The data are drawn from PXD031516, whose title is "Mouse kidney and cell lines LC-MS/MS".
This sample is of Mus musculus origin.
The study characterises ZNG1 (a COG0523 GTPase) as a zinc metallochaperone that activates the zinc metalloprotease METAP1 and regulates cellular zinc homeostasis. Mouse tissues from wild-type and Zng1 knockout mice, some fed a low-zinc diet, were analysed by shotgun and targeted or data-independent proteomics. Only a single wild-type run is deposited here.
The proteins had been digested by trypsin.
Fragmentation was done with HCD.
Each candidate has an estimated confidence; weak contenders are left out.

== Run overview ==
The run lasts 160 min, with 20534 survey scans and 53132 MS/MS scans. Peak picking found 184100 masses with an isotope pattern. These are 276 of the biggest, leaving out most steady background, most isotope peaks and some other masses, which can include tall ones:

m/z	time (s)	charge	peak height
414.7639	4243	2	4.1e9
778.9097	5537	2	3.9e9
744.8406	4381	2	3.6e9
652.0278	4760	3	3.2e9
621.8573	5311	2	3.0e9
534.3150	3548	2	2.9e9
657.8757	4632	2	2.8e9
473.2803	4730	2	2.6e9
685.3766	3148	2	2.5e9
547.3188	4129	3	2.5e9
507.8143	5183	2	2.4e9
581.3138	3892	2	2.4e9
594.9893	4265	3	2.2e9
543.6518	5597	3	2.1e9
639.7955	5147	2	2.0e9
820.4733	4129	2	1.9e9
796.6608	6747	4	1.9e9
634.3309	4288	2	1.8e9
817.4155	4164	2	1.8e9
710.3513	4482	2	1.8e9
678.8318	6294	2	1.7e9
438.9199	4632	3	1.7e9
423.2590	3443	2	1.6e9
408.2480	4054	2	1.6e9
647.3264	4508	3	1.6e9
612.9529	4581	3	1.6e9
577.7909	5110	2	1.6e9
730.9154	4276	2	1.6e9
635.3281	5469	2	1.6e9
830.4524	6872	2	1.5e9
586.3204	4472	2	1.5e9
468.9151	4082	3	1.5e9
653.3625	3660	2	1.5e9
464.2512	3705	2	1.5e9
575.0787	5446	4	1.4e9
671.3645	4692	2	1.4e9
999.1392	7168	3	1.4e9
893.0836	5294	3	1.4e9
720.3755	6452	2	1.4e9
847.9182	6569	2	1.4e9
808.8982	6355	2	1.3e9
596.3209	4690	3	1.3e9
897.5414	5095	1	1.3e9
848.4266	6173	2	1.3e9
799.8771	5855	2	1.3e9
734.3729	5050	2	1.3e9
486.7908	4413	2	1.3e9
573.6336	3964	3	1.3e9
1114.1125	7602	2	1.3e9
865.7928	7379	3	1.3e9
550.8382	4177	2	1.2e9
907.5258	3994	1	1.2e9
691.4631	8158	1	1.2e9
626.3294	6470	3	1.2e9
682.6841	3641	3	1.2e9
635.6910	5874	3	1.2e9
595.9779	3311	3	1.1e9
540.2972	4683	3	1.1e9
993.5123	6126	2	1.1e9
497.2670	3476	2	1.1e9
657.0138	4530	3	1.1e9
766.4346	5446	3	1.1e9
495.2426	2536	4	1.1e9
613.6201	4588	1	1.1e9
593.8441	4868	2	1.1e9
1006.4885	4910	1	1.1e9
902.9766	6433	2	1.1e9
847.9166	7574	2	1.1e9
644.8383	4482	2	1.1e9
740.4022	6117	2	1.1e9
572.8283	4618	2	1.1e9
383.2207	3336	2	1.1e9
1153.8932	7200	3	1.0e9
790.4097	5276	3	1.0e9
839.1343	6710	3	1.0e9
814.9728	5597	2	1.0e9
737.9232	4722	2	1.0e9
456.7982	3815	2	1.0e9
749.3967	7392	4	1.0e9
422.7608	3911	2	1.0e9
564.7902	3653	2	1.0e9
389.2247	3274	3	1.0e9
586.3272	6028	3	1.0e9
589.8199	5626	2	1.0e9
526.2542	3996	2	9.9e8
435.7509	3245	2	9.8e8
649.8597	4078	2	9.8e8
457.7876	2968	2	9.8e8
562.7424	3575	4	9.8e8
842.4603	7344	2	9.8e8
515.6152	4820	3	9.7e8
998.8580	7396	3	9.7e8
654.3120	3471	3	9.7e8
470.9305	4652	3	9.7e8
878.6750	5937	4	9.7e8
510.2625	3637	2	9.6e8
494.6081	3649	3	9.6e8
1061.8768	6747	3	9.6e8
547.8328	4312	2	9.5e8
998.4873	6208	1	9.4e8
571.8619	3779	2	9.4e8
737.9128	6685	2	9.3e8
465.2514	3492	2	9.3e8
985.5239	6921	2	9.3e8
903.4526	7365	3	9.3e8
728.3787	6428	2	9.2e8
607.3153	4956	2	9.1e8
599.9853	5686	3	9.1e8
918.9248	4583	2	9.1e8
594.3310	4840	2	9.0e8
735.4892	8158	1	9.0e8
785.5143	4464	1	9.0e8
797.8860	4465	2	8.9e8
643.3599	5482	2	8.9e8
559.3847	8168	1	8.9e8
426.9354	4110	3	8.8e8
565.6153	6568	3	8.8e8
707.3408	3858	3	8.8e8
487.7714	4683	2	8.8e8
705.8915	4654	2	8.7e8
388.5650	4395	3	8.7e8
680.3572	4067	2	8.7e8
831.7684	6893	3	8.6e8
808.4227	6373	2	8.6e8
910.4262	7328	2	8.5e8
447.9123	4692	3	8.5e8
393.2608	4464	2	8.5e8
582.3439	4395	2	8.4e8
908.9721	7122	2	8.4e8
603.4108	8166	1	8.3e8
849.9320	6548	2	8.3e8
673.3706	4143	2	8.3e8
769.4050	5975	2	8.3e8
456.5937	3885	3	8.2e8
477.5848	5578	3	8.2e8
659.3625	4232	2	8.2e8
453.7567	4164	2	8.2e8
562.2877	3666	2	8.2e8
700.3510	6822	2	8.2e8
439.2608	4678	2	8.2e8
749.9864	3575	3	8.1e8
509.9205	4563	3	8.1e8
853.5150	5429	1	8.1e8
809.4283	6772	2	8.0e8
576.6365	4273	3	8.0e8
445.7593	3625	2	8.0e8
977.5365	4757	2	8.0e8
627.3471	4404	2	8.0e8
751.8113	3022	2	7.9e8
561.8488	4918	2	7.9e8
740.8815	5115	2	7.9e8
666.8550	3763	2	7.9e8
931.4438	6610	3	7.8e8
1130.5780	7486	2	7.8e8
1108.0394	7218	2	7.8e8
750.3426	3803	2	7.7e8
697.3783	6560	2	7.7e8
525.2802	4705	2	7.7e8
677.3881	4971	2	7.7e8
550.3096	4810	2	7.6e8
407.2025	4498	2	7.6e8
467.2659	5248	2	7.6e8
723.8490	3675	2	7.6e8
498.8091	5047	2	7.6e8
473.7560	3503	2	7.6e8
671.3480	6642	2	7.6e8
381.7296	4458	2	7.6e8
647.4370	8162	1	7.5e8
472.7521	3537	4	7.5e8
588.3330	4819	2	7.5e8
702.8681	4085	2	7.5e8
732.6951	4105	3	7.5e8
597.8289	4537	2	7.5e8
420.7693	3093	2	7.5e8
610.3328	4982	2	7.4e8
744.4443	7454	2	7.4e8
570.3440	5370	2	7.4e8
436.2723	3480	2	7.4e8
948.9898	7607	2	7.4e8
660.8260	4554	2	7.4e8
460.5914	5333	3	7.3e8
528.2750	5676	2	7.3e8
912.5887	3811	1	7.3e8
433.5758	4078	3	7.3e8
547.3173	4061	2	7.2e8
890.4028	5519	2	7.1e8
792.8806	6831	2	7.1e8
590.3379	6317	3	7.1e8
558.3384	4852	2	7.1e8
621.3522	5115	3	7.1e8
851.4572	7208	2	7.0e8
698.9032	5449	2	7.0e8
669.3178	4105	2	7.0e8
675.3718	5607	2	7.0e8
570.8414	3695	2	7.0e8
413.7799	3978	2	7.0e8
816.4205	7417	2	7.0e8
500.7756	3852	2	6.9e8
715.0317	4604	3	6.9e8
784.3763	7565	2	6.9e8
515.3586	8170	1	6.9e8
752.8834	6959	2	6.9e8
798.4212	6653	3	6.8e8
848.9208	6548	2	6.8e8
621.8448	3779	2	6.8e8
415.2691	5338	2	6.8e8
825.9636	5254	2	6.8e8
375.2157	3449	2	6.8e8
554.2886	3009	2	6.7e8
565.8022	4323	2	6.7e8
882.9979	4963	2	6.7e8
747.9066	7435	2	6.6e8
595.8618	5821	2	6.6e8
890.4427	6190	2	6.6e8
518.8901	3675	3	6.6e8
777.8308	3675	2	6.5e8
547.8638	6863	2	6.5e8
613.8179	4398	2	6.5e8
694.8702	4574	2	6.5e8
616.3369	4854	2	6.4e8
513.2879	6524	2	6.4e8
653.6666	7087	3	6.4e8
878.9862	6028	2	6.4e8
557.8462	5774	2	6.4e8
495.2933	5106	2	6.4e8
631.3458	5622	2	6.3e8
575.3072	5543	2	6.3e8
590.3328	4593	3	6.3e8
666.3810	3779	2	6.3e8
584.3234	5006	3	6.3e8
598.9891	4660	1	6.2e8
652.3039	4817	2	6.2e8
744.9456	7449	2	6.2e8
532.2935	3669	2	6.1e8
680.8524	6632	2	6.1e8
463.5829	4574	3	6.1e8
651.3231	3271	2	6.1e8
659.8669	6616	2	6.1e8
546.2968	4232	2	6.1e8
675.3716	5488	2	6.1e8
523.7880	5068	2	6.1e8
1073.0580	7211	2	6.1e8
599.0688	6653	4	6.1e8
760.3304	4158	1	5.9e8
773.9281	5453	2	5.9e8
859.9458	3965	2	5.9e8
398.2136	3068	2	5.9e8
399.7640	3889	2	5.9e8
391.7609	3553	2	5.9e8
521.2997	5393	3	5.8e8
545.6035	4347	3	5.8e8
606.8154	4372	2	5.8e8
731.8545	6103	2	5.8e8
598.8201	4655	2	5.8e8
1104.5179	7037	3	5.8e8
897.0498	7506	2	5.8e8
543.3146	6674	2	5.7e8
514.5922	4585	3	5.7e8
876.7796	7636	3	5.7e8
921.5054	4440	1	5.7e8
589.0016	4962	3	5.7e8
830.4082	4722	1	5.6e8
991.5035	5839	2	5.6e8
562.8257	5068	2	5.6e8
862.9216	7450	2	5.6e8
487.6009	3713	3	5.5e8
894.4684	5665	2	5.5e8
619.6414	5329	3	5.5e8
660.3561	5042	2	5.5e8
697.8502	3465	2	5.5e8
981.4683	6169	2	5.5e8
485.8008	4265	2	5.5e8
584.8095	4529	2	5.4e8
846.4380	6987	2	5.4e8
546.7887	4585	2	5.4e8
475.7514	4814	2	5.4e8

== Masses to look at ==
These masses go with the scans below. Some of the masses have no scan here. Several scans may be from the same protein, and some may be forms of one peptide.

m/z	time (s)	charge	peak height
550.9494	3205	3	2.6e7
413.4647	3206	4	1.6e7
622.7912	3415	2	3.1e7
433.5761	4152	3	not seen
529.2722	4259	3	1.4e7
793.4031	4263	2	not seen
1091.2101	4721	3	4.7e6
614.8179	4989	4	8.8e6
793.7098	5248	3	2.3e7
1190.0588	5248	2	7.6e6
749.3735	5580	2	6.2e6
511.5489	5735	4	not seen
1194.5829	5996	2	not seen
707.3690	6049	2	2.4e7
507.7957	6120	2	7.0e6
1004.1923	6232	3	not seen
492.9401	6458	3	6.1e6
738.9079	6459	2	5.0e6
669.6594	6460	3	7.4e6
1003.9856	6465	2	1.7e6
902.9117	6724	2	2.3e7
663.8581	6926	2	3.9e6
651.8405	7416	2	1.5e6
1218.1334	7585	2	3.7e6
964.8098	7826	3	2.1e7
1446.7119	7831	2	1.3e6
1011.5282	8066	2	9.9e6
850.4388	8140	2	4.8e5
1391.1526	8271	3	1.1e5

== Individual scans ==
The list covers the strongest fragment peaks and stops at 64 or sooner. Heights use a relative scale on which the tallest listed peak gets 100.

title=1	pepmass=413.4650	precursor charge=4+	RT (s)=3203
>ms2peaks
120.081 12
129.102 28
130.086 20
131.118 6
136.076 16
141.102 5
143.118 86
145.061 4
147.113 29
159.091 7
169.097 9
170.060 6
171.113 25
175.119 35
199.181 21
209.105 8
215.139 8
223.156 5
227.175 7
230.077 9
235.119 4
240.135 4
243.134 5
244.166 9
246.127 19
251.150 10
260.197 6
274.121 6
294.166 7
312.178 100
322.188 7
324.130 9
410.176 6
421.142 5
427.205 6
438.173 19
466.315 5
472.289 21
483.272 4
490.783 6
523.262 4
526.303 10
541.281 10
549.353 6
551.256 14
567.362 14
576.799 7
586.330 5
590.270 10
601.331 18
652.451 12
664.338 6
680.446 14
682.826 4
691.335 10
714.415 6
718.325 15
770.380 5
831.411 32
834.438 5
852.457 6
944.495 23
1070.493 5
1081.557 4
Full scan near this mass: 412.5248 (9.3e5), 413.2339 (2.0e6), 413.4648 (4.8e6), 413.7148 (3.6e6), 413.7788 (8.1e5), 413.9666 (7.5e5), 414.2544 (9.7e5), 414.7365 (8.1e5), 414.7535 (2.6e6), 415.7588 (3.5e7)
Sequence: VAVNDAHLLQYN[+0.9840]HR
How sure: firm, 99%
Protein: Galectin-3 (Lgals3, P16110)
Assignments:
y2: 312.178
a2: 143.118
y1: 175.119
y6: 831.411
b2: 171.113
y7: 944.495
internal LL-CO: 199.181
internal NDAH: 438.173
imm. Y: 136.076
y5: 718.325
y4: 590.270
y11++: 691.335
internal HL: 251.150
y8++: 541.281
internal DAH: 324.130
internal ND: 230.077
internal AH: 209.105
internal LL: 227.175
y2-H2O: 294.166
y9++: 576.799
internal AHL: 322.188
y3-NH3: 410.176
y3: 427.205
internal HL-CO: 223.156
y11-NH3++: 682.826
y8: 1081.557

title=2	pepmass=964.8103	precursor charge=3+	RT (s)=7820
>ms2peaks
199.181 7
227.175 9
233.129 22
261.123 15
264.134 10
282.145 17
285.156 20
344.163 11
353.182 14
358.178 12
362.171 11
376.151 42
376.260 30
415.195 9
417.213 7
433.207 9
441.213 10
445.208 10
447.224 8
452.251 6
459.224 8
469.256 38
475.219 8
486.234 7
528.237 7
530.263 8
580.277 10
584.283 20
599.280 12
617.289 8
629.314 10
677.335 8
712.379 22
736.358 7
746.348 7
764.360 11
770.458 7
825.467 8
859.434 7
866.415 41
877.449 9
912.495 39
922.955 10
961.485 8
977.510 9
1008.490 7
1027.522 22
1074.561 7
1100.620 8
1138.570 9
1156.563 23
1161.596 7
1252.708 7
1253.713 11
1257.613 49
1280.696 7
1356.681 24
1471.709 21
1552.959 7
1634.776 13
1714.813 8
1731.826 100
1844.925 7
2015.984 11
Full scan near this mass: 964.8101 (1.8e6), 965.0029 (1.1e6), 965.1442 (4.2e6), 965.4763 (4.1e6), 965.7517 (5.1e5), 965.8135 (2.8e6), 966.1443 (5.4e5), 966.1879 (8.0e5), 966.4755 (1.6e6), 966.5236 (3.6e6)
Sequence: SPPYTAFLGNLPYDVTEDSIKDFFR
How sure: firm, 99%
Protein: Eukaryotic translation initiation factor 4B (Eif4b, Q8BGD9)
Assignments:
y14: 1731.826
y10: 1257.613
internal PYD: 376.151
y14++: 866.415
y7: 912.495
y3: 469.256
y11: 1356.681
y9: 1156.563
y5: 712.379
internal PY-CO: 233.129
y8: 1027.522
y12: 1471.709
y4: 584.283
internal LGN: 285.156
b3: 282.145
internal PY: 261.123
y13: 1634.776
b6-H2O: 599.280
internal PPY: 358.178
y17: 2015.984
b7: 764.360
internal PYT-H2O: 344.163
internal PYT: 362.171
b4: 445.208
y10++: 629.314
internal PYTAF: 580.277
b3-H2O: 264.134
y15++: 922.955
b8: 877.449
internal PYTA: 433.207
y19++: 1138.570
b6: 617.289
y14-NH3: 1714.813
internal PPYT: 459.224
y6: 825.467
internal PPYTA: 530.263
internal PYDV: 475.219
y17++: 1008.490
b7-H2O: 746.348
y15: 1844.925
b8-H2O: 859.434
b11: 1161.596
y12++: 736.358
a4: 417.213

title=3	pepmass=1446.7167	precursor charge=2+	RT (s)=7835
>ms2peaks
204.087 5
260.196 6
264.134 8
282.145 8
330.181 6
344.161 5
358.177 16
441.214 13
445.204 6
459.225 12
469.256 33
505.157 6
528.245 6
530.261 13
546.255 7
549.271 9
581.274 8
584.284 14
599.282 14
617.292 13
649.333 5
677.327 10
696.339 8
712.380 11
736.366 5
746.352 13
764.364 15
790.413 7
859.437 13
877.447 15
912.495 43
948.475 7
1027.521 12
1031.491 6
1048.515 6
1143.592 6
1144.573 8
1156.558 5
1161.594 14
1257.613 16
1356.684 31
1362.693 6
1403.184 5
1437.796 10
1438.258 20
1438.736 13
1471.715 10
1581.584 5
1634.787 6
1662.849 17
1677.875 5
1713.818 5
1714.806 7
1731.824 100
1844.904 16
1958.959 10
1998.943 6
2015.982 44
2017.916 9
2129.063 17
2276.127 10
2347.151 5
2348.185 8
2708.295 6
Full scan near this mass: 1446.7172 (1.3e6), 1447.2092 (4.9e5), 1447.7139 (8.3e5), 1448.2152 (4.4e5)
The same neutral mass as scan 2, in a different charge state and at about the same time. Recurring here: that scan's y10, y11, y12, y12++, y13, y14, y15 and y17.
Sequence: SPPYTAFLGNLPYDVTEDSIKDFFR
How sure: firm, 99%
Protein: Eukaryotic translation initiation factor 4B (Eif4b, Q8BGD9)
Assignments:
y14: 1731.824
y17: 2015.982
y7: 912.495
y3: 469.256
y11: 1356.684
y18: 2129.063
y10: 1257.613
internal PPY: 358.177
y15: 1844.904
b8: 877.447
b7: 764.364
b11: 1161.594
b6-H2O: 599.282
y4: 584.284
b6: 617.292
b7-H2O: 746.352
internal PPYTA: 530.261
b8-H2O: 859.437
internal PPYT: 459.225
y8: 1027.521
y5: 712.380
y16: 1958.959
internal PPYTAF: 677.327
y12: 1471.715
y19: 2276.127
b3: 282.145
b11-NH3: 1144.573
b3-H2O: 264.134
b5: 546.255
y14-NH3: 1714.806
b10: 1048.515
y17-NH3: 1998.943
b10-NH3: 1031.491
y13: 1634.787
b5-H2O: 528.245
y23: 2708.295
b4: 445.204
b11-H2O: 1143.592
y20: 2347.151
y24++: 1403.184
y12++: 736.366
y9: 1156.558
y14-H2O: 1713.818

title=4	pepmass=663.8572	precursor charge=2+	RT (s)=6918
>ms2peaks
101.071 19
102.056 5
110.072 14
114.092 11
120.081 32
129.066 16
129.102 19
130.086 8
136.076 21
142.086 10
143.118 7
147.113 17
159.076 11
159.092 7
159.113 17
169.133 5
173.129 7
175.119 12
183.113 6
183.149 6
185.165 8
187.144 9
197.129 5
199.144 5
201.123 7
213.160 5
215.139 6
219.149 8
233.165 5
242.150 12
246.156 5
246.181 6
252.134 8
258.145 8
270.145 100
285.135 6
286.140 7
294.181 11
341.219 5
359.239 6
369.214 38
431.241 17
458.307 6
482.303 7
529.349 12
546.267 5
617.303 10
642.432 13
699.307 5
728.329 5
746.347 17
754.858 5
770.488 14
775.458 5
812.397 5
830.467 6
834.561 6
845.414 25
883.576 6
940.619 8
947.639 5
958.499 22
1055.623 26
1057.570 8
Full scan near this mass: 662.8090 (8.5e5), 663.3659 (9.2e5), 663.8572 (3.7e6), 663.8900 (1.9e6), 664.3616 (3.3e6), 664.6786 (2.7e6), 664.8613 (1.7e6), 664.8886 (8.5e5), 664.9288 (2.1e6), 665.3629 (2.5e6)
Sequence: [+27.9949]-IQVLVEADHFK
How sure: good, 90%
Protein: Galectin-3 (Lgals3, P16110)
Assignments:
b2: 270.145
b3: 369.214
imm. F: 120.081
y7: 845.414
y8: 958.499
imm. Q: 101.071
y1-H2O: 129.102
y6: 746.347
y1: 147.113
y3: 431.241
imm. H: 110.072
a2: 242.150
a1: 114.092
y2: 294.181
b1: 142.086
y5: 617.303
y1-NH3: 130.086
b2-H2O: 252.134
internal VL-CO: 185.165
y9: 1057.570
internal HF: 285.135
internal VL: 213.160
imm. E: 102.056
a3: 341.219
y4: 546.267

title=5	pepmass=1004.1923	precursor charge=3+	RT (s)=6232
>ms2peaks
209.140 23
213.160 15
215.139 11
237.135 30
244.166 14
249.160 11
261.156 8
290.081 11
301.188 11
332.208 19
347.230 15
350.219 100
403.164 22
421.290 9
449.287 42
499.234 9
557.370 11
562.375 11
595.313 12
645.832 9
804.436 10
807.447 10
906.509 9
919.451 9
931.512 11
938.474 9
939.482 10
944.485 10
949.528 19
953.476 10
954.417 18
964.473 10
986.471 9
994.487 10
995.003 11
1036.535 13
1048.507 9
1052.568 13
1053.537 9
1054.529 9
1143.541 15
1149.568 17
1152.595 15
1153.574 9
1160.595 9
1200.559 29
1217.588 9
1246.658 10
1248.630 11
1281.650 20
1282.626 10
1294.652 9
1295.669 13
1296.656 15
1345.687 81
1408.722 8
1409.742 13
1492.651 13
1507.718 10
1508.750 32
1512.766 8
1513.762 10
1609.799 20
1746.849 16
Sequence: LVHVLNMVTGTVHTYPVTEDESLQSLK
How sure: firm, 99%
Protein: Inhibitor of nuclear factor kappa-B kinase subunit beta (Ikbkb, O88351)
Assignments:
b3: 350.219
y12: 1345.687
b4: 449.287
y13: 1508.750
internal VH: 237.135
internal VH-CO: 209.140
y23++: 1281.650
y14: 1609.799
b3-H2O: 332.208
y10: 1149.568
y15: 1746.849
y3: 347.230
b2: 213.160
b17++: 931.512
y11: 1248.630
b5: 562.375
b7: 807.447
y7: 804.436
internal HTYP: 499.234
a4: 421.290
b8: 906.509
y9: 1048.507

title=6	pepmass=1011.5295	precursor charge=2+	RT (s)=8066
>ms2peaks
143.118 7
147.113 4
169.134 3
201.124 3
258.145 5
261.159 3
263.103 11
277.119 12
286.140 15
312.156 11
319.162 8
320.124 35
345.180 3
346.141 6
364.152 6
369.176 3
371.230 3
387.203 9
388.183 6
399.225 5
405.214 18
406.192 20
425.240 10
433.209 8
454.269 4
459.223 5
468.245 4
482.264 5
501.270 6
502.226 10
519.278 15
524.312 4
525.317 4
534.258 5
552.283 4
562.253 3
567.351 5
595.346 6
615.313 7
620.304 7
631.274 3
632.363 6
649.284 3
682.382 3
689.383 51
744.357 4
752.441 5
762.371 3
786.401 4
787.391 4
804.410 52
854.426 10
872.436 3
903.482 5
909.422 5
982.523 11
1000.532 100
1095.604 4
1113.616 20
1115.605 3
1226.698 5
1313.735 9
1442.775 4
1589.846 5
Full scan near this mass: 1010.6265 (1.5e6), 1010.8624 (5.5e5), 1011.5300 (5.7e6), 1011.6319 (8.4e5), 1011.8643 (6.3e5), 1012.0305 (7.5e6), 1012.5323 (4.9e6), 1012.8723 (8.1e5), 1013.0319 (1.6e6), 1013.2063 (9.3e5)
Sequence: FDGIFESLLPVN[+0.9840]GLLSGDK
How sure: firm, 99%
Protein: Epidermal growth factor receptor substrate 15-like 1 (Eps15l1, Q60902)
Assignments:
y10: 1000.532
y8: 804.410
y7: 689.383
b3: 320.124
y4: 406.192
y11: 1113.616
a4: 405.214
y5: 519.278
internal DGI: 286.140
internal FE: 277.119
internal PVN[+0.9840]: 312.156
b2: 263.103
y10-H2O: 982.523
internal LPVN[+0.9840]: 425.240
y13: 1313.735
b4: 433.209
y3: 319.162
y5-H2O: 501.270
internal PVN[+0.9840]GLL: 595.346
y4-H2O: 388.183
internal FES: 364.152
y6: 632.363
internal FES-H2O: 346.141
internal N[+0.9840]GLL: 399.225
internal PVN[+0.9840]GL: 482.264
y9: 903.482
y12: 1226.698
internal LSG: 258.145
y15: 1589.846
y11-H2O: 1095.604
y1: 147.113
y8-NH3: 787.391
y14: 1442.775
y8-H2O: 786.401
internal SL: 201.124
internal PVN[+0.9840]G: 369.176
internal GLLS: 371.230
internal IF: 261.159

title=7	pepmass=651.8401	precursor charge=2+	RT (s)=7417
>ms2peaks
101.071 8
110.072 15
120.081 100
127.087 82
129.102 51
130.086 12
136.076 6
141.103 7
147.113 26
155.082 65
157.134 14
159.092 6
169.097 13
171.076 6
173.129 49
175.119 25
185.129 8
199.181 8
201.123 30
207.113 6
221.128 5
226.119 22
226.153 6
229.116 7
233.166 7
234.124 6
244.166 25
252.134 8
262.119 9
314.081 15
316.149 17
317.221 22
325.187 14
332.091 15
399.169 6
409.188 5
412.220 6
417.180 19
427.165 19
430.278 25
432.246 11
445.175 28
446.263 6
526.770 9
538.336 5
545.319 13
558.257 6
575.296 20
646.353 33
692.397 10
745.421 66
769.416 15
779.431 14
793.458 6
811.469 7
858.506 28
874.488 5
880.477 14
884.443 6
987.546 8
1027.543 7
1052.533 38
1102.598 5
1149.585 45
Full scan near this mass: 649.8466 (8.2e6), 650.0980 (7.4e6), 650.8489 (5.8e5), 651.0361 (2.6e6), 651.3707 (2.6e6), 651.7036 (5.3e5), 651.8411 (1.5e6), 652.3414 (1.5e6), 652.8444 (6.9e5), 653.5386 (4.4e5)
Sequence: C[+39.9949]STLIVTDLAAR
How sure: fair, 70%
Protein: ATP-dependent RNA helicase DDX54 (Ddx54, Q8K4L0), if the peptide is right
Assignments:
y7: 745.421
y6: 646.353
y8: 858.506
b4: 445.175
y1: 175.119
y4: 430.278
a4: 417.180
b4-H2O: 427.165
internal VTD: 316.149
b3-H2O: 314.081
b3: 332.091
b5: 558.257

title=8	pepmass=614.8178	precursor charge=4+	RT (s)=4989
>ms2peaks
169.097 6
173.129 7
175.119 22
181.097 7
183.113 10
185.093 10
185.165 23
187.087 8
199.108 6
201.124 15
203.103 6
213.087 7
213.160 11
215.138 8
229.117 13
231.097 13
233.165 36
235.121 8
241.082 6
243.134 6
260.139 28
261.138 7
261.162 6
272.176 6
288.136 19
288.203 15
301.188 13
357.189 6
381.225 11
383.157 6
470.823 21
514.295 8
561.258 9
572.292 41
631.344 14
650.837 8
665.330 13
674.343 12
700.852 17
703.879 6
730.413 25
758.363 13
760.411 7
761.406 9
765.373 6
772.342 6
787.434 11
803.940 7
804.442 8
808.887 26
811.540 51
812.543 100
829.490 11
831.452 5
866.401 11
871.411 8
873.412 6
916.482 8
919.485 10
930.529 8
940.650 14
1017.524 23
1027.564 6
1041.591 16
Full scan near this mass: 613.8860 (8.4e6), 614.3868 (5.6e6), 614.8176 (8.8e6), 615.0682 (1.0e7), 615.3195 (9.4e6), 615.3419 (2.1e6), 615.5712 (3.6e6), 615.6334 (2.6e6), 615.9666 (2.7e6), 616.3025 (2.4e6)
Sequence: FLEETTESLVEHPIHAELPHK
How sure: good, 90%
Protein: MKIAA3013 protein (Scaf11, Q6ZPE9)
Assignments:
a2: 233.165
y9: 1041.591
y3: 381.225
y14++ M+1: 804.442
y13++: 760.411
y14++: 803.940
y12++: 703.879
b2: 261.162
y7: 831.452

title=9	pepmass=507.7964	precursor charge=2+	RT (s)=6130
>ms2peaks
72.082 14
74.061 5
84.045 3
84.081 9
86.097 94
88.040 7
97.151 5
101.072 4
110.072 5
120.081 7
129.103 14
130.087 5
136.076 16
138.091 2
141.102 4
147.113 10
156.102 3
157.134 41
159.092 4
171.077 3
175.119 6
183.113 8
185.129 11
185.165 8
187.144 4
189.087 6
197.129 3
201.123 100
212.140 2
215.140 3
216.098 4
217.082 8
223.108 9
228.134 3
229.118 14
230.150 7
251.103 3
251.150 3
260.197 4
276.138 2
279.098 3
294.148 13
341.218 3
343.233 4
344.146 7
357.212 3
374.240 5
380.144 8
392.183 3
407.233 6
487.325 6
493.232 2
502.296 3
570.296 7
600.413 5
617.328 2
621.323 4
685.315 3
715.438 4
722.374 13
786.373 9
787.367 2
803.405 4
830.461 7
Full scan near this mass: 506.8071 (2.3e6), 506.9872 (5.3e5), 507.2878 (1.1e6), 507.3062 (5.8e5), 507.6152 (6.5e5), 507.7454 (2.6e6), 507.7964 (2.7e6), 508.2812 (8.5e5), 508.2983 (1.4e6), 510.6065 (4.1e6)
Sequence: ALDDILNLK
How sure: firm, 99%
Protein: Inhibitor of nuclear factor kappa-B kinase subunit beta (Ikbkb, O88351)
Assignments:
imm. L/I: 86.097
a2: 157.134
y1-H2O: 129.103
b2: 185.129
y1: 147.113
imm. K-NH3: 84.081
y7: 830.461
imm. D: 88.040
internal LDD: 344.146
y4: 487.325
y1-NH3: 130.087
y5: 600.413
y3: 374.240
y6: 715.438
y2: 260.197
internal ILN: 341.218
y3-NH3: 357.212

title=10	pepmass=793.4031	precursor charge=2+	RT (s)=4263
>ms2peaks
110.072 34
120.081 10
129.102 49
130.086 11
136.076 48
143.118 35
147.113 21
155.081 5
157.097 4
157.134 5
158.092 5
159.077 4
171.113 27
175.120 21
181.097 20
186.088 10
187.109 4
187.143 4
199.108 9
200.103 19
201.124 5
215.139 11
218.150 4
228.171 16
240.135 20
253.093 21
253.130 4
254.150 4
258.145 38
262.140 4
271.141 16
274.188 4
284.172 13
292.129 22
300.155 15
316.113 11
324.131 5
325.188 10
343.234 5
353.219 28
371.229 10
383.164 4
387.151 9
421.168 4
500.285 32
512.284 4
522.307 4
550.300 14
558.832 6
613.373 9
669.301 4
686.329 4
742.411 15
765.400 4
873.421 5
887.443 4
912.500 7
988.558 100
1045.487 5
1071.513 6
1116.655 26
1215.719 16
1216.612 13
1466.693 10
Sequence: QAAVGQGDFSLLDHK
How sure: good, 90%
Protein: Protein SCO2 homolog, mitochondrial (Sco2, Q8VCL2)
Assignments:
y1-H2O: 129.102
imm. H: 110.072
y1: 147.113
b2: 200.103
b3: 271.141
y2: 284.172
y1-NH3: 130.086
imm. F: 120.081
y4: 512.284
b3-H2O: 253.130

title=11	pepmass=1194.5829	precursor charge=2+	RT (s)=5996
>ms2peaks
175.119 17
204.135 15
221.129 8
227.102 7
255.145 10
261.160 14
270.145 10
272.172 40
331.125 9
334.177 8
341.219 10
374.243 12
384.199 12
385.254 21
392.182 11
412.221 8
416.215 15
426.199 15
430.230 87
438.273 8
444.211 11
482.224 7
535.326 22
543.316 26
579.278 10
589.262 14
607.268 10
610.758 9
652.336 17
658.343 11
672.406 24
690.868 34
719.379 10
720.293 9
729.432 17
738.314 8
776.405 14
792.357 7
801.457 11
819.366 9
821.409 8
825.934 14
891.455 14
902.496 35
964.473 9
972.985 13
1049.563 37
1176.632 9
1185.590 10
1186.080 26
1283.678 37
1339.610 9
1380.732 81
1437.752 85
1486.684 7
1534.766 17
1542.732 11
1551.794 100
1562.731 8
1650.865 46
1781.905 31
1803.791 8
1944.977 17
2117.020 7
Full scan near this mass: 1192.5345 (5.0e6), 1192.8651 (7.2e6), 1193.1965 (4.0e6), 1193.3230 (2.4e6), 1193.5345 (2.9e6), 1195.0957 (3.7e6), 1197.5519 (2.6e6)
Sequence: GSEGLYMVNGPPHFTESTVLPR
How sure: firm, 99%
Protein: Eukaryotic translation initiation factor 2A (Eif2a, Q8BJW6)
Assignments:
y14: 1551.794
y13: 1437.752
y12: 1380.732
y15: 1650.865
y2: 272.172
y11: 1283.678
y9: 1049.563
y8: 902.496
y12++: 690.868
y16: 1781.905
precursor-NH3++: 1186.080
y6: 672.406
y3: 385.254
y1: 175.119
y14-NH3: 1534.766
y17: 1944.977
a5: 416.215
b5-H2O: 426.199
b6-H2O: 589.262
y16++: 891.455
y14++: 776.405
y15++: 825.934
y17++: 972.985
b5: 444.211
precursor-H2O++: 1185.590
y13++: 719.379
a6: 579.278
y2-NH3: 255.145
b6: 607.268
b4: 331.125
b13: 1339.610
b8-H2O: 819.366
y17-NH3++: 964.473
internal GLY: 334.177
b7: 738.314
b17: 1803.791
b14: 1486.684
b20: 2117.020

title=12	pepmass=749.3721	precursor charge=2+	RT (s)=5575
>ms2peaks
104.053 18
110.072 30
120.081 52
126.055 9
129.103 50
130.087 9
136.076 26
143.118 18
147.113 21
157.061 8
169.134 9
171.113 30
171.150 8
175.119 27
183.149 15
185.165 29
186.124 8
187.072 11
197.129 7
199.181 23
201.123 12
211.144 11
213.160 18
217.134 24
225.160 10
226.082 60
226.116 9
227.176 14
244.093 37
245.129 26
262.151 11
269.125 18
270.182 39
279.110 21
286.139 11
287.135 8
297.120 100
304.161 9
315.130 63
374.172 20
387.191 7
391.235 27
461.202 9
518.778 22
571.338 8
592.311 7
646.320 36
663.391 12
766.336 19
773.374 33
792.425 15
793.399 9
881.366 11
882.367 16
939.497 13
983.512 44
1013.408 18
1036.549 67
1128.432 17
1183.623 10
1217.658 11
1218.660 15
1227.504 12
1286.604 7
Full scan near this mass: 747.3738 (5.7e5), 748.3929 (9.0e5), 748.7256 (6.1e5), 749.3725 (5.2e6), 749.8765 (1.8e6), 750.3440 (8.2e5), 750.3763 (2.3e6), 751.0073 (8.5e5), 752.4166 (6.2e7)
Sequence: [+27.9949]-QSAFPFESGKPFK
How sure: good, 90%
Protein: Galectin-3 (Lgals3, P16110)
Assignments:
b3-H2O: 297.120
y9: 1036.549
b3: 315.130
b2-H2O: 226.082
imm. F: 120.081
y1-H2O: 129.103
b2: 244.093
internal PFESGK: 646.320
y3: 391.235
y9++: 518.778
y1: 147.113
internal PFE: 374.172
y7: 792.425
y8: 939.497
y10: 1183.623
y1-NH3: 130.087
internal PFES: 461.202
b1: 157.061
a3: 287.135
y10++: 592.311

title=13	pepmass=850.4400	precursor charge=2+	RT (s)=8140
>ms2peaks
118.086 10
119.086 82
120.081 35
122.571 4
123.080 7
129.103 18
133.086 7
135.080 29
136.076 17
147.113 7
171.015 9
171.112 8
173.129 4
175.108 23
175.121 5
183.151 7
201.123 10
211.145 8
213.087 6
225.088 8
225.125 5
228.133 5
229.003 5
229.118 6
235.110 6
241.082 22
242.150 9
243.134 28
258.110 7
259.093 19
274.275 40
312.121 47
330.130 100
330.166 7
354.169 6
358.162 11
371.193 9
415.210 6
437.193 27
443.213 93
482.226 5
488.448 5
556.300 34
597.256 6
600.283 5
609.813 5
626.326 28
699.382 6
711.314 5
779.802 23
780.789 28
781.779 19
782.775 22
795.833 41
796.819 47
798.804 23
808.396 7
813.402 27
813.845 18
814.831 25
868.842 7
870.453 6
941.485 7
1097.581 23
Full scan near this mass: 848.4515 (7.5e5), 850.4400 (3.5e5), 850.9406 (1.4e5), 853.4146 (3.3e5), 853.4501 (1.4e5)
Sequence: [+27.9949]-ETALLQELEDLELGV
How sure: good, 90%
Protein: Eukaryotic translation initiation factor 2A (Eif2a, Q8BJW6)
Assignments:
b3: 330.130
b4: 443.213
b3-H2O: 312.121
b5: 556.300
b7: 813.402
y2: 175.108
b2-H2O: 241.082
b2: 259.093
internal LED: 358.162
y1: 118.086
internal LQE: 371.193

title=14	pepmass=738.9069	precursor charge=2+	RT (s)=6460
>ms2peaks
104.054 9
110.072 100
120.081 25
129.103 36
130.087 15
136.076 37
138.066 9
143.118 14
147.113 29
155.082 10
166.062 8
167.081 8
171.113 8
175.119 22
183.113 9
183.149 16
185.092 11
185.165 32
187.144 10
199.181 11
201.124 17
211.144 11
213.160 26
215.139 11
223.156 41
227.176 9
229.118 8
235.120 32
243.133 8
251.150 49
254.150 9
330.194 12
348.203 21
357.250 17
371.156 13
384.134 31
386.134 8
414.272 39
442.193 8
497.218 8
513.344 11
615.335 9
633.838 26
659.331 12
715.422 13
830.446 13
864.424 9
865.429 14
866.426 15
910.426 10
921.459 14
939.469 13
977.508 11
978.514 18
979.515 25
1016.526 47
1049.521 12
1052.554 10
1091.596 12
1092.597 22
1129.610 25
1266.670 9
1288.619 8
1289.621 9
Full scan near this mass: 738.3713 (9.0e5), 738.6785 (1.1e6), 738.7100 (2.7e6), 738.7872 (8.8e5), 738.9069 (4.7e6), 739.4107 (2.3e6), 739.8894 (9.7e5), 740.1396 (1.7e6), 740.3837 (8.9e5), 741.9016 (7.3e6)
Sequence: LPHLWDAMVGPLK
How sure: firm, 99%
Protein: B-TFIID TATA-box binding protein associated factor 1 (Btaf1, E9QAE3)
Assignments:
imm. H: 110.072
y9: 1016.526
y4: 414.272
y1-H2O: 129.103
y1: 147.113
y11++: 633.838
y10: 1129.610
b3: 348.203
y3: 357.250
a2: 183.149
y1-NH3: 130.087
y7: 715.422
y8: 830.446
b3-H2O: 330.194
y5: 513.344
b2: 211.144
internal VGP: 254.150
imm. M: 104.054
y11: 1266.670
Likely interfering peptide: DMHLLSC[+57.0215]LESLR, 2+, precursor 737.36. Ions: y1 175.119, b3 384.134, b4 497.218, y7 864.424, y8 977.508

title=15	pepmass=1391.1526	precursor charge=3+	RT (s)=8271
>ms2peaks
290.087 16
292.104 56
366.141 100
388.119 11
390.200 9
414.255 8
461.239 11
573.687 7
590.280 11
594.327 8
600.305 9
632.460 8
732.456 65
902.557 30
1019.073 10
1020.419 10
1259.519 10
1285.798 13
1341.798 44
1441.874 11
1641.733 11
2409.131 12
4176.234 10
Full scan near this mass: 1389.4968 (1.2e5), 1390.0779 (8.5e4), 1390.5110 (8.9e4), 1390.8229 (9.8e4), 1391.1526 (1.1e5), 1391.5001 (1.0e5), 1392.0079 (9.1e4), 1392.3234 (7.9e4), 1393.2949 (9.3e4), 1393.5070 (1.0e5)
Sequence: not identified

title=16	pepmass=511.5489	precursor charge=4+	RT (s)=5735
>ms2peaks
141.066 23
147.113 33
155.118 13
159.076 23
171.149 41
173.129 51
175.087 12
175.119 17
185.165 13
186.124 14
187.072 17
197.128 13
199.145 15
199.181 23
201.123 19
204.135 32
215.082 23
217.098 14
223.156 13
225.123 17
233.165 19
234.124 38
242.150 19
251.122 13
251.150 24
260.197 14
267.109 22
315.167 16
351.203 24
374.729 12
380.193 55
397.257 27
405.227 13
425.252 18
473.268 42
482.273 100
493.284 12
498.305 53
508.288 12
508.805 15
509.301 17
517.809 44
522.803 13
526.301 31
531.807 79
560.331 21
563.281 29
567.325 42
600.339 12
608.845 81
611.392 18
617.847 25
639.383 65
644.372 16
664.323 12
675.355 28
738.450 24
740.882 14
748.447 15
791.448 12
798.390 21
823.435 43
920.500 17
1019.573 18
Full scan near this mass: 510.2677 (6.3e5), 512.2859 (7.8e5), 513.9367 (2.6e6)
Sequence: RLIDLHTNVATAVLEHIK
How sure: firm, 99%
Protein: Sec1 family domain-containing protein 1 (Scfd1, Q8BRF7)
Assignments:
b8++: 482.273
b11-H2O++: 608.845
b9++: 531.807
y5: 639.383
internal LEH: 380.193
b4: 498.305
b8-H2O++: 473.268
b10++: 567.325
y1: 147.113
y4: 526.301
y3: 397.257
b11++: 617.847
internal LH: 251.150
y6: 738.450
internal EH: 267.109
b7++: 425.252
b5: 611.392
internal TNV: 315.167
b6: 748.447
y2: 260.197
internal LH-CO: 223.156
b9-H2O++: 522.803
b6++: 374.729
y4-H2O: 508.288

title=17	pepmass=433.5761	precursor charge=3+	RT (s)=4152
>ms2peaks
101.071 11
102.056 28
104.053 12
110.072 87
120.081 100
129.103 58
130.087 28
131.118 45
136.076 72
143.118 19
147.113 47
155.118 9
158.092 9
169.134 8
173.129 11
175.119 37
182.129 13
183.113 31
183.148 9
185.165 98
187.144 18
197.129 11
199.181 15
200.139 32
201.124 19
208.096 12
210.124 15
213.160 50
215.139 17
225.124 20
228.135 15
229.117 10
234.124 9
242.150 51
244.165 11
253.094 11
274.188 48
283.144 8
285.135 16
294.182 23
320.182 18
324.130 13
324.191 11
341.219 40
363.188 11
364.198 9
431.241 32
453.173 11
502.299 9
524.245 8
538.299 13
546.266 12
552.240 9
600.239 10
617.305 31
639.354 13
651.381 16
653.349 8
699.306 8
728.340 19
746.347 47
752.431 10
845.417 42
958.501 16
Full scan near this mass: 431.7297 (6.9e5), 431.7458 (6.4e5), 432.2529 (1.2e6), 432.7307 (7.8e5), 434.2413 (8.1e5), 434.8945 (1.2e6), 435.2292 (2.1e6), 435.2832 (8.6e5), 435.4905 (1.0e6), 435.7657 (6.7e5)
Relative to scan 4, this peptide measures about 27.99 Da lighter. The peaks in common include scan 4's y1, y2, y3, y4, y5, y6, y7 and y8. Moved by the same mass: scan 4's b2 to 242.150, b3 to 341.219.
Sequence: IQVLVEADHFK
How sure: firm, 99%
Protein: Galectin-3 (Lgals3, P16110)
Assignments:
imm. F: 120.081
imm. H: 110.072
y1-H2O: 129.103
b2: 242.150
y1: 147.113
y6: 746.347
y7: 845.417
b3: 341.219
y3: 431.241
y5: 617.305
y1-NH3: 130.087
imm. E: 102.056
y2: 294.182
b2-NH3: 225.124
y6-H2O: 728.340
y8: 958.501
internal ADH: 324.130
y4: 546.266
b3-NH3: 324.191
imm. Q: 101.071
internal EADH: 453.173

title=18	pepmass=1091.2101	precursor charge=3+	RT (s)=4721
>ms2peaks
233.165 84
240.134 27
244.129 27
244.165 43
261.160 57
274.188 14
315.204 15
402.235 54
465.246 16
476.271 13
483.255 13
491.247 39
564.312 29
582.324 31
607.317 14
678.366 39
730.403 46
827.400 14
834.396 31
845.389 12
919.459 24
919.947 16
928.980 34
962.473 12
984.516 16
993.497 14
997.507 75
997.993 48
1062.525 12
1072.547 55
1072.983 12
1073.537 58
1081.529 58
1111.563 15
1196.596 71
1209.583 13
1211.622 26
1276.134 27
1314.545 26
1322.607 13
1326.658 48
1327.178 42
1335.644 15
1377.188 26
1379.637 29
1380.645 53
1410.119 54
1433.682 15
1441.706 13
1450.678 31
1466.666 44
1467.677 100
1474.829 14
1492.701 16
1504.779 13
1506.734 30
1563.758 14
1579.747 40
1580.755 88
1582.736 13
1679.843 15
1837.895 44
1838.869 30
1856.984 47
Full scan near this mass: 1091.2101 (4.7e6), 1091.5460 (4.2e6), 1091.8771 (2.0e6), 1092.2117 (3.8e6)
Compared with scan 8, this peptide measures about 815.37 Da heavier. Shared peaks include that scan's b2. Shifted by that mass, divided by the ion's charge: scan 8's y3 to 1196.596 (y10 here), y9 to 1856.984 (y16 here), y12++ to 1111.563 (y19++ here), y14++ to 1211.622 (y21++ here).
Sequence: FLEETTESLVEHPIHAELPHKEVDQSEK
How sure: good, 90%
Protein: MKIAA3013 protein (Scaf11, Q6ZPE9)
Assignments:
a2: 233.165
y17++: 997.507
y10: 1196.596
y9-H2O: 1081.529
b2: 261.160
y23++: 1326.658
y16: 1856.984
y4: 491.247
y16++: 928.980
y7: 834.396
y22++: 1276.134
y24++: 1377.188
y21++: 1211.622
y13-NH3: 1492.701
y19++: 1111.563
y25++: 1441.706
y8: 962.473

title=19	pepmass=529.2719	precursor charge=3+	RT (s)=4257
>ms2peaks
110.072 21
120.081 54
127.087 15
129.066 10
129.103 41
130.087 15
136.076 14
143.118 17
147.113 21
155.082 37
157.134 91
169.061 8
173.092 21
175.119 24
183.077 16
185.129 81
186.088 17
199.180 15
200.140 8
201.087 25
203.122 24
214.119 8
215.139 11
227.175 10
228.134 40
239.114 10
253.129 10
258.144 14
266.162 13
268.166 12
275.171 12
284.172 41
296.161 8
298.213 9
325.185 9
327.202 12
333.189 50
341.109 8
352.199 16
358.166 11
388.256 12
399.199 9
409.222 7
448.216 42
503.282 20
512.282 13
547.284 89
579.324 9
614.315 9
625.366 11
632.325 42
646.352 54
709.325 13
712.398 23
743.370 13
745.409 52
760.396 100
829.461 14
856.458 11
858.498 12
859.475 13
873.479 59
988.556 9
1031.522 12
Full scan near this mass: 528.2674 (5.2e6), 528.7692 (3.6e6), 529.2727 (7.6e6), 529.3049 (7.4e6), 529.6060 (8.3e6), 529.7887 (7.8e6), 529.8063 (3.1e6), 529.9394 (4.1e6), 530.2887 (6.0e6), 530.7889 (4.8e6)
The same neutral mass as scan 10, at another charge and at about the same time. Recurring here: that scan's y1, y2 and y4.
Sequence: QAAVGQGDFSLLDHK
How sure: firm, 99%
Protein: Protein SCO2 homolog, mitochondrial (Sco2, Q8VCL2)
Assignments:
imm. F: 120.081
y2: 284.172
y1-H2O: 129.103
y6: 712.398
y1: 147.113
imm. H: 110.072
b2-NH3: 183.077
b4-H2O: 352.199
y1-NH3: 130.087
b8-H2O: 709.325
y2-H2O: 266.162
y7: 859.475
y4: 512.282
y9: 1031.522
y5: 625.366
b3-H2O: 253.129
y3: 399.199
b5-H2O: 409.222

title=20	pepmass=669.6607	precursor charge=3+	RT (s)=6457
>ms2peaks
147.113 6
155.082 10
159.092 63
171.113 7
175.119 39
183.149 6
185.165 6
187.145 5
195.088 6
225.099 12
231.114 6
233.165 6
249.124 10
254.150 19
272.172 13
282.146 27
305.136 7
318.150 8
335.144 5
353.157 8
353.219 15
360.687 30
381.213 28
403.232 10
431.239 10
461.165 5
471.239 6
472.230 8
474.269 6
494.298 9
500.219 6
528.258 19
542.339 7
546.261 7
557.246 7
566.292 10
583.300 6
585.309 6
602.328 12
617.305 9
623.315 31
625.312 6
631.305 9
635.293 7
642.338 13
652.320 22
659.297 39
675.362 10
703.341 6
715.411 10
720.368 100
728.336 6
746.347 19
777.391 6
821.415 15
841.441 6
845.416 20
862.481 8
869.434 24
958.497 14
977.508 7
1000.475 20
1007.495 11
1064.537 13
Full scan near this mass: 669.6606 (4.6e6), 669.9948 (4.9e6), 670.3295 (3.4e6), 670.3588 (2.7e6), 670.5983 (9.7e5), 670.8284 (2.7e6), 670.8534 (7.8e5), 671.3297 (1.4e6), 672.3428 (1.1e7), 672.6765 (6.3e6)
Sequence: AVYHGMPLMWTPGYLDR
How sure: firm, 99%
Protein: Small ribosomal subunit protein mS27 (Mrps27, Q8BK72)
Assignments:
y6: 720.368
imm. W: 159.092
y1: 175.119
b6: 659.297
y5: 623.315
y6++: 360.687
b8: 869.434
b9: 1000.475
b5: 528.258
y7: 821.415
y8: 1007.495
y3: 403.232
y4: 566.292
internal PG: 155.082
y10-H2O++: 617.305
a6: 631.305
b2: 171.113
internal HG: 195.088
b4: 471.239
y6-NH3: 703.341
a8: 841.441

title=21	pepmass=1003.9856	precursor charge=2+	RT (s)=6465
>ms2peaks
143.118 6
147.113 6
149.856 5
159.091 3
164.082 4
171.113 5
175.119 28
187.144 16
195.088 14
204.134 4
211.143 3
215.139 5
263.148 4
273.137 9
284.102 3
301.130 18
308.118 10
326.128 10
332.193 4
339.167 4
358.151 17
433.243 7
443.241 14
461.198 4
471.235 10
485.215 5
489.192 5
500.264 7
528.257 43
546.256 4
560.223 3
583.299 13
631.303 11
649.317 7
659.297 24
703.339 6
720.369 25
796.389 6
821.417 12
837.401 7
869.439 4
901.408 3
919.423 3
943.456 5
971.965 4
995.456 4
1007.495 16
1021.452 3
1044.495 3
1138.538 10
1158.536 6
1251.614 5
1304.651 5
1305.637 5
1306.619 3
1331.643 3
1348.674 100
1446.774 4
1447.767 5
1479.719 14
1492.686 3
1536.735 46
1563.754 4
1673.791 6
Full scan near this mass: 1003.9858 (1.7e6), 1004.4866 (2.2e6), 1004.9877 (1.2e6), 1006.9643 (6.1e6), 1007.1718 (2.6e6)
The same neutral mass as scan 20, at another charge and at about the same time. Recurring here: that scan's b4, b5, b6, b8, y1, y6, y7 and y8.
Sequence: AVYHGMPLMWTPGYLDR
How sure: firm, 99%
Protein: Small ribosomal subunit protein mS27 (Mrps27, Q8BK72)
Assignments:
y11: 1348.674
y13: 1536.735
b5: 528.257
y1: 175.119
y6: 720.369
b6: 659.297
internal YH: 301.130
internal YHG: 358.151
y8: 1007.495
y12: 1479.719
internal HG: 195.088
a4: 443.241
y7: 821.417
a6: 631.303
internal HGM: 326.128
b4: 471.235
y9: 1138.538
internal YH-CO: 273.137
y14++: 837.401
a5: 500.264
y14: 1673.791
a2: 143.118
y6-NH3: 703.339
y10: 1251.614
internal YHGM: 489.192
b2: 171.113
internal PGYLD: 546.256
b8: 869.439
internal PL: 211.143
imm. W: 159.091
y11-NH3: 1331.643

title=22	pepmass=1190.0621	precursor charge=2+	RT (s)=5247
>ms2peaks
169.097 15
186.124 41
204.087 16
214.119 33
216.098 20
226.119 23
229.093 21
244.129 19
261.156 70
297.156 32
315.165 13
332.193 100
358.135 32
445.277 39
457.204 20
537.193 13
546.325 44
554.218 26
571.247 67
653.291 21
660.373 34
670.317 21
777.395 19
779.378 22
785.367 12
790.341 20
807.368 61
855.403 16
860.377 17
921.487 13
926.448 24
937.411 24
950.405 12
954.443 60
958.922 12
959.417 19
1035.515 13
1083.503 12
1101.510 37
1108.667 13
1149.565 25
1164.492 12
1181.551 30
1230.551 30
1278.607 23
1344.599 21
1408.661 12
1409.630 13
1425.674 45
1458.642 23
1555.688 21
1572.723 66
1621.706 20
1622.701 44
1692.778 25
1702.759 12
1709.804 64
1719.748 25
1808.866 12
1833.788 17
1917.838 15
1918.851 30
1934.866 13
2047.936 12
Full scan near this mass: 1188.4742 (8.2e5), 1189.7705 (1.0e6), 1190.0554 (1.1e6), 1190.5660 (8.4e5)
Sequence: NVNNEVHFFENNNFNTIANK
How sure: firm, 99%
Protein: Eukaryotic translation initiation factor 2A (Eif2a, Q8BJW6)
Assignments:
y3: 332.193
y2: 261.156
b5: 571.247
y14: 1709.804
b7: 807.368
b8: 954.443
y12: 1425.674
y5: 546.325
a2: 186.124
y4: 445.277
b9: 1101.510
y6: 660.373
b2: 214.119
internal NNE: 358.135
b10: 1230.551
precursor-NH3++: 1181.551
b5-NH3: 554.218
b14: 1719.748
y10: 1149.565
y14-NH3: 1692.778
b8-NH3: 937.411
a8: 926.448
b12: 1458.642
y11: 1278.607
a7: 779.378
b11: 1344.599
internal NN: 229.093
b6: 670.317
b6-NH3: 653.291
b7-NH3: 790.341
internal NT: 216.098
internal VNNE: 457.204
y2-NH3: 244.129
b16-NH3++: 959.417
b15: 1833.788
b14++: 860.377
y14++: 855.403
y9: 1035.515
y8: 921.487
y3-NH3: 315.165
y15: 1808.866
b17: 2047.936
y18++: 1083.503
y12-NH3: 1408.661
b16-H2O++: 958.922

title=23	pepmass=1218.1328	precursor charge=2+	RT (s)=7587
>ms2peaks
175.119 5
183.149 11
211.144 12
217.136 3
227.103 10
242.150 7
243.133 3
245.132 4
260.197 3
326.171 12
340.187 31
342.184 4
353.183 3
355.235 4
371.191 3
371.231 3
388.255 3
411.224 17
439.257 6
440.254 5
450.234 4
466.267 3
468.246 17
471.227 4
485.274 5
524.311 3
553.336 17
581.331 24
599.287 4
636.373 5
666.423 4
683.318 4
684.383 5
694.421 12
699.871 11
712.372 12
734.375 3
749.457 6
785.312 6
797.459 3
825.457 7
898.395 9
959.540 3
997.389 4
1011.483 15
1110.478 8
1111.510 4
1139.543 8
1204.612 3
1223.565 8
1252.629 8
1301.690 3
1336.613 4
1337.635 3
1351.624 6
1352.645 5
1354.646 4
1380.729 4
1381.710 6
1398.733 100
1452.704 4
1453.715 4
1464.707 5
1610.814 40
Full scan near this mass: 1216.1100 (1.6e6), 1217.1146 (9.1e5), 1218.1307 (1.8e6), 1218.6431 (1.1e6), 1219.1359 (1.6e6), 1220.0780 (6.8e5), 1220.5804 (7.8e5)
Sequence: LMPLEAGIPDPPNMSEELIQLK
How sure: good, 90%
Protein: B-TFIID TATA-box binding protein associated factor 1 (Btaf1, E9QAE3)
Assignments:
y12: 1398.733
y14: 1610.814
internal PLE: 340.187
internal PLEAGI: 581.331
internal PLEA: 411.224
internal PLEAG: 468.246
b7: 712.372
internal IPD: 326.171
y12++: 699.871
internal AGI: 242.150
b8: 825.457
y12-NH3: 1381.710
y12-H2O: 1380.729
b2: 245.132
internal LIQ: 355.235
b3: 342.184
internal MPLE: 471.227
y10: 1204.612
y8: 959.540
y11: 1301.690
internal LEAG: 371.191
y2: 260.197
y3-NH3: 371.231
a8: 797.459
a2: 217.136
y3: 388.255

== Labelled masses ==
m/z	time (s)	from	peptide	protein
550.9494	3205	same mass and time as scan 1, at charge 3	VAVNDAHLLQYN[+0.9840]HR	Lgals3
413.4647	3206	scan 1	VAVNDAHLLQYN[+0.9840]HR	Lgals3
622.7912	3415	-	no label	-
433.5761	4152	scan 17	IQVLVEADHFK	Lgals3
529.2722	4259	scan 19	QAAVGQGDFSLLDHK	Sco2
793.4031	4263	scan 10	QAAVGQGDFSLLDHK	Sco2
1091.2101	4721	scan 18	FLEETTESLVEHPIHAELPHKEVDQSEK	Scaf11
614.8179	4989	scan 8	FLEETTESLVEHPIHAELPHK	Scaf11
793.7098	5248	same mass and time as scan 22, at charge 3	NVNNEVHFFENNNFNTIANK	Eif2a
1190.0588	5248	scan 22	NVNNEVHFFENNNFNTIANK	Eif2a
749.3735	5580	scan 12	[+27.9949]-QSAFPFESGKPFK	Lgals3
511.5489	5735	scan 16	RLIDLHTNVATAVLEHIK	Scfd1
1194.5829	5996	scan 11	GSEGLYMVNGPPHFTESTVLPR	Eif2a
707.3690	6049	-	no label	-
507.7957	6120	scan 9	ALDDILNLK	Ikbkb
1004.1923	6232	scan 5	LVHVLNMVTGTVHTYPVTEDESLQSLK	Ikbkb
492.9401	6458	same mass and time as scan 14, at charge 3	LPHLWDAMVGPLK	Btaf1
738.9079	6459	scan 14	LPHLWDAMVGPLK	Btaf1
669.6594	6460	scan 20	AVYHGMPLMWTPGYLDR	Mrps27
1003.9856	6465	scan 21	AVYHGMPLMWTPGYLDR	Mrps27
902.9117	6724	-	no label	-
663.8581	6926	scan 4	[+27.9949]-IQVLVEADHFK	Lgals3
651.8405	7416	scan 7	C[+39.9949]STLIVTDLAAR (uncertain)	Ddx54, if the peptide is right
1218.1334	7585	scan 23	LMPLEAGIPDPPNMSEELIQLK	Btaf1
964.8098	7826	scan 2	SPPYTAFLGNLPYDVTEDSIKDFFR	Eif4b
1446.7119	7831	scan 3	SPPYTAFLGNLPYDVTEDSIKDFFR	Eif4b
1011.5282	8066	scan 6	FDGIFESLLPVN[+0.9840]GLLSGDK	Eps15l1
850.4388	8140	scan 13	[+27.9949]-ETALLQELEDLELGV	Eif2a
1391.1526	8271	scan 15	no label	-

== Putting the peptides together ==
- Scans 1, 4, 12 and 17: 3 peptides of Galectin-3 (Lgals3, P16110). These scans cover residues 201-238 of its 264 residues.
- Scans 5 and 9: 2 peptides of Inhibitor of nuclear factor kappa-B kinase subunit beta (Ikbkb, O88351). These scans cover residues 302-337 of its 757 residues.
- Scans 8 and 18: 2 peptides of MKIAA3013 protein (Scaf11, Q6ZPE9). These scans cover residues 736-763 of its 1461 residues.
- Scans 11, 13 and 22: 3 peptides of Eukaryotic translation initiation factor 2A (Eif2a, Q8BJW6). These scans cover residues 12-33, 145-164 and 567-581 of its 581 residues.
- Scans 14 and 23: 2 peptides of B-TFIID TATA-box binding protein associated factor 1 (Btaf1, E9QAE3). These scans cover residues 1045-1057 and 1215-1236 of its 1848 residues.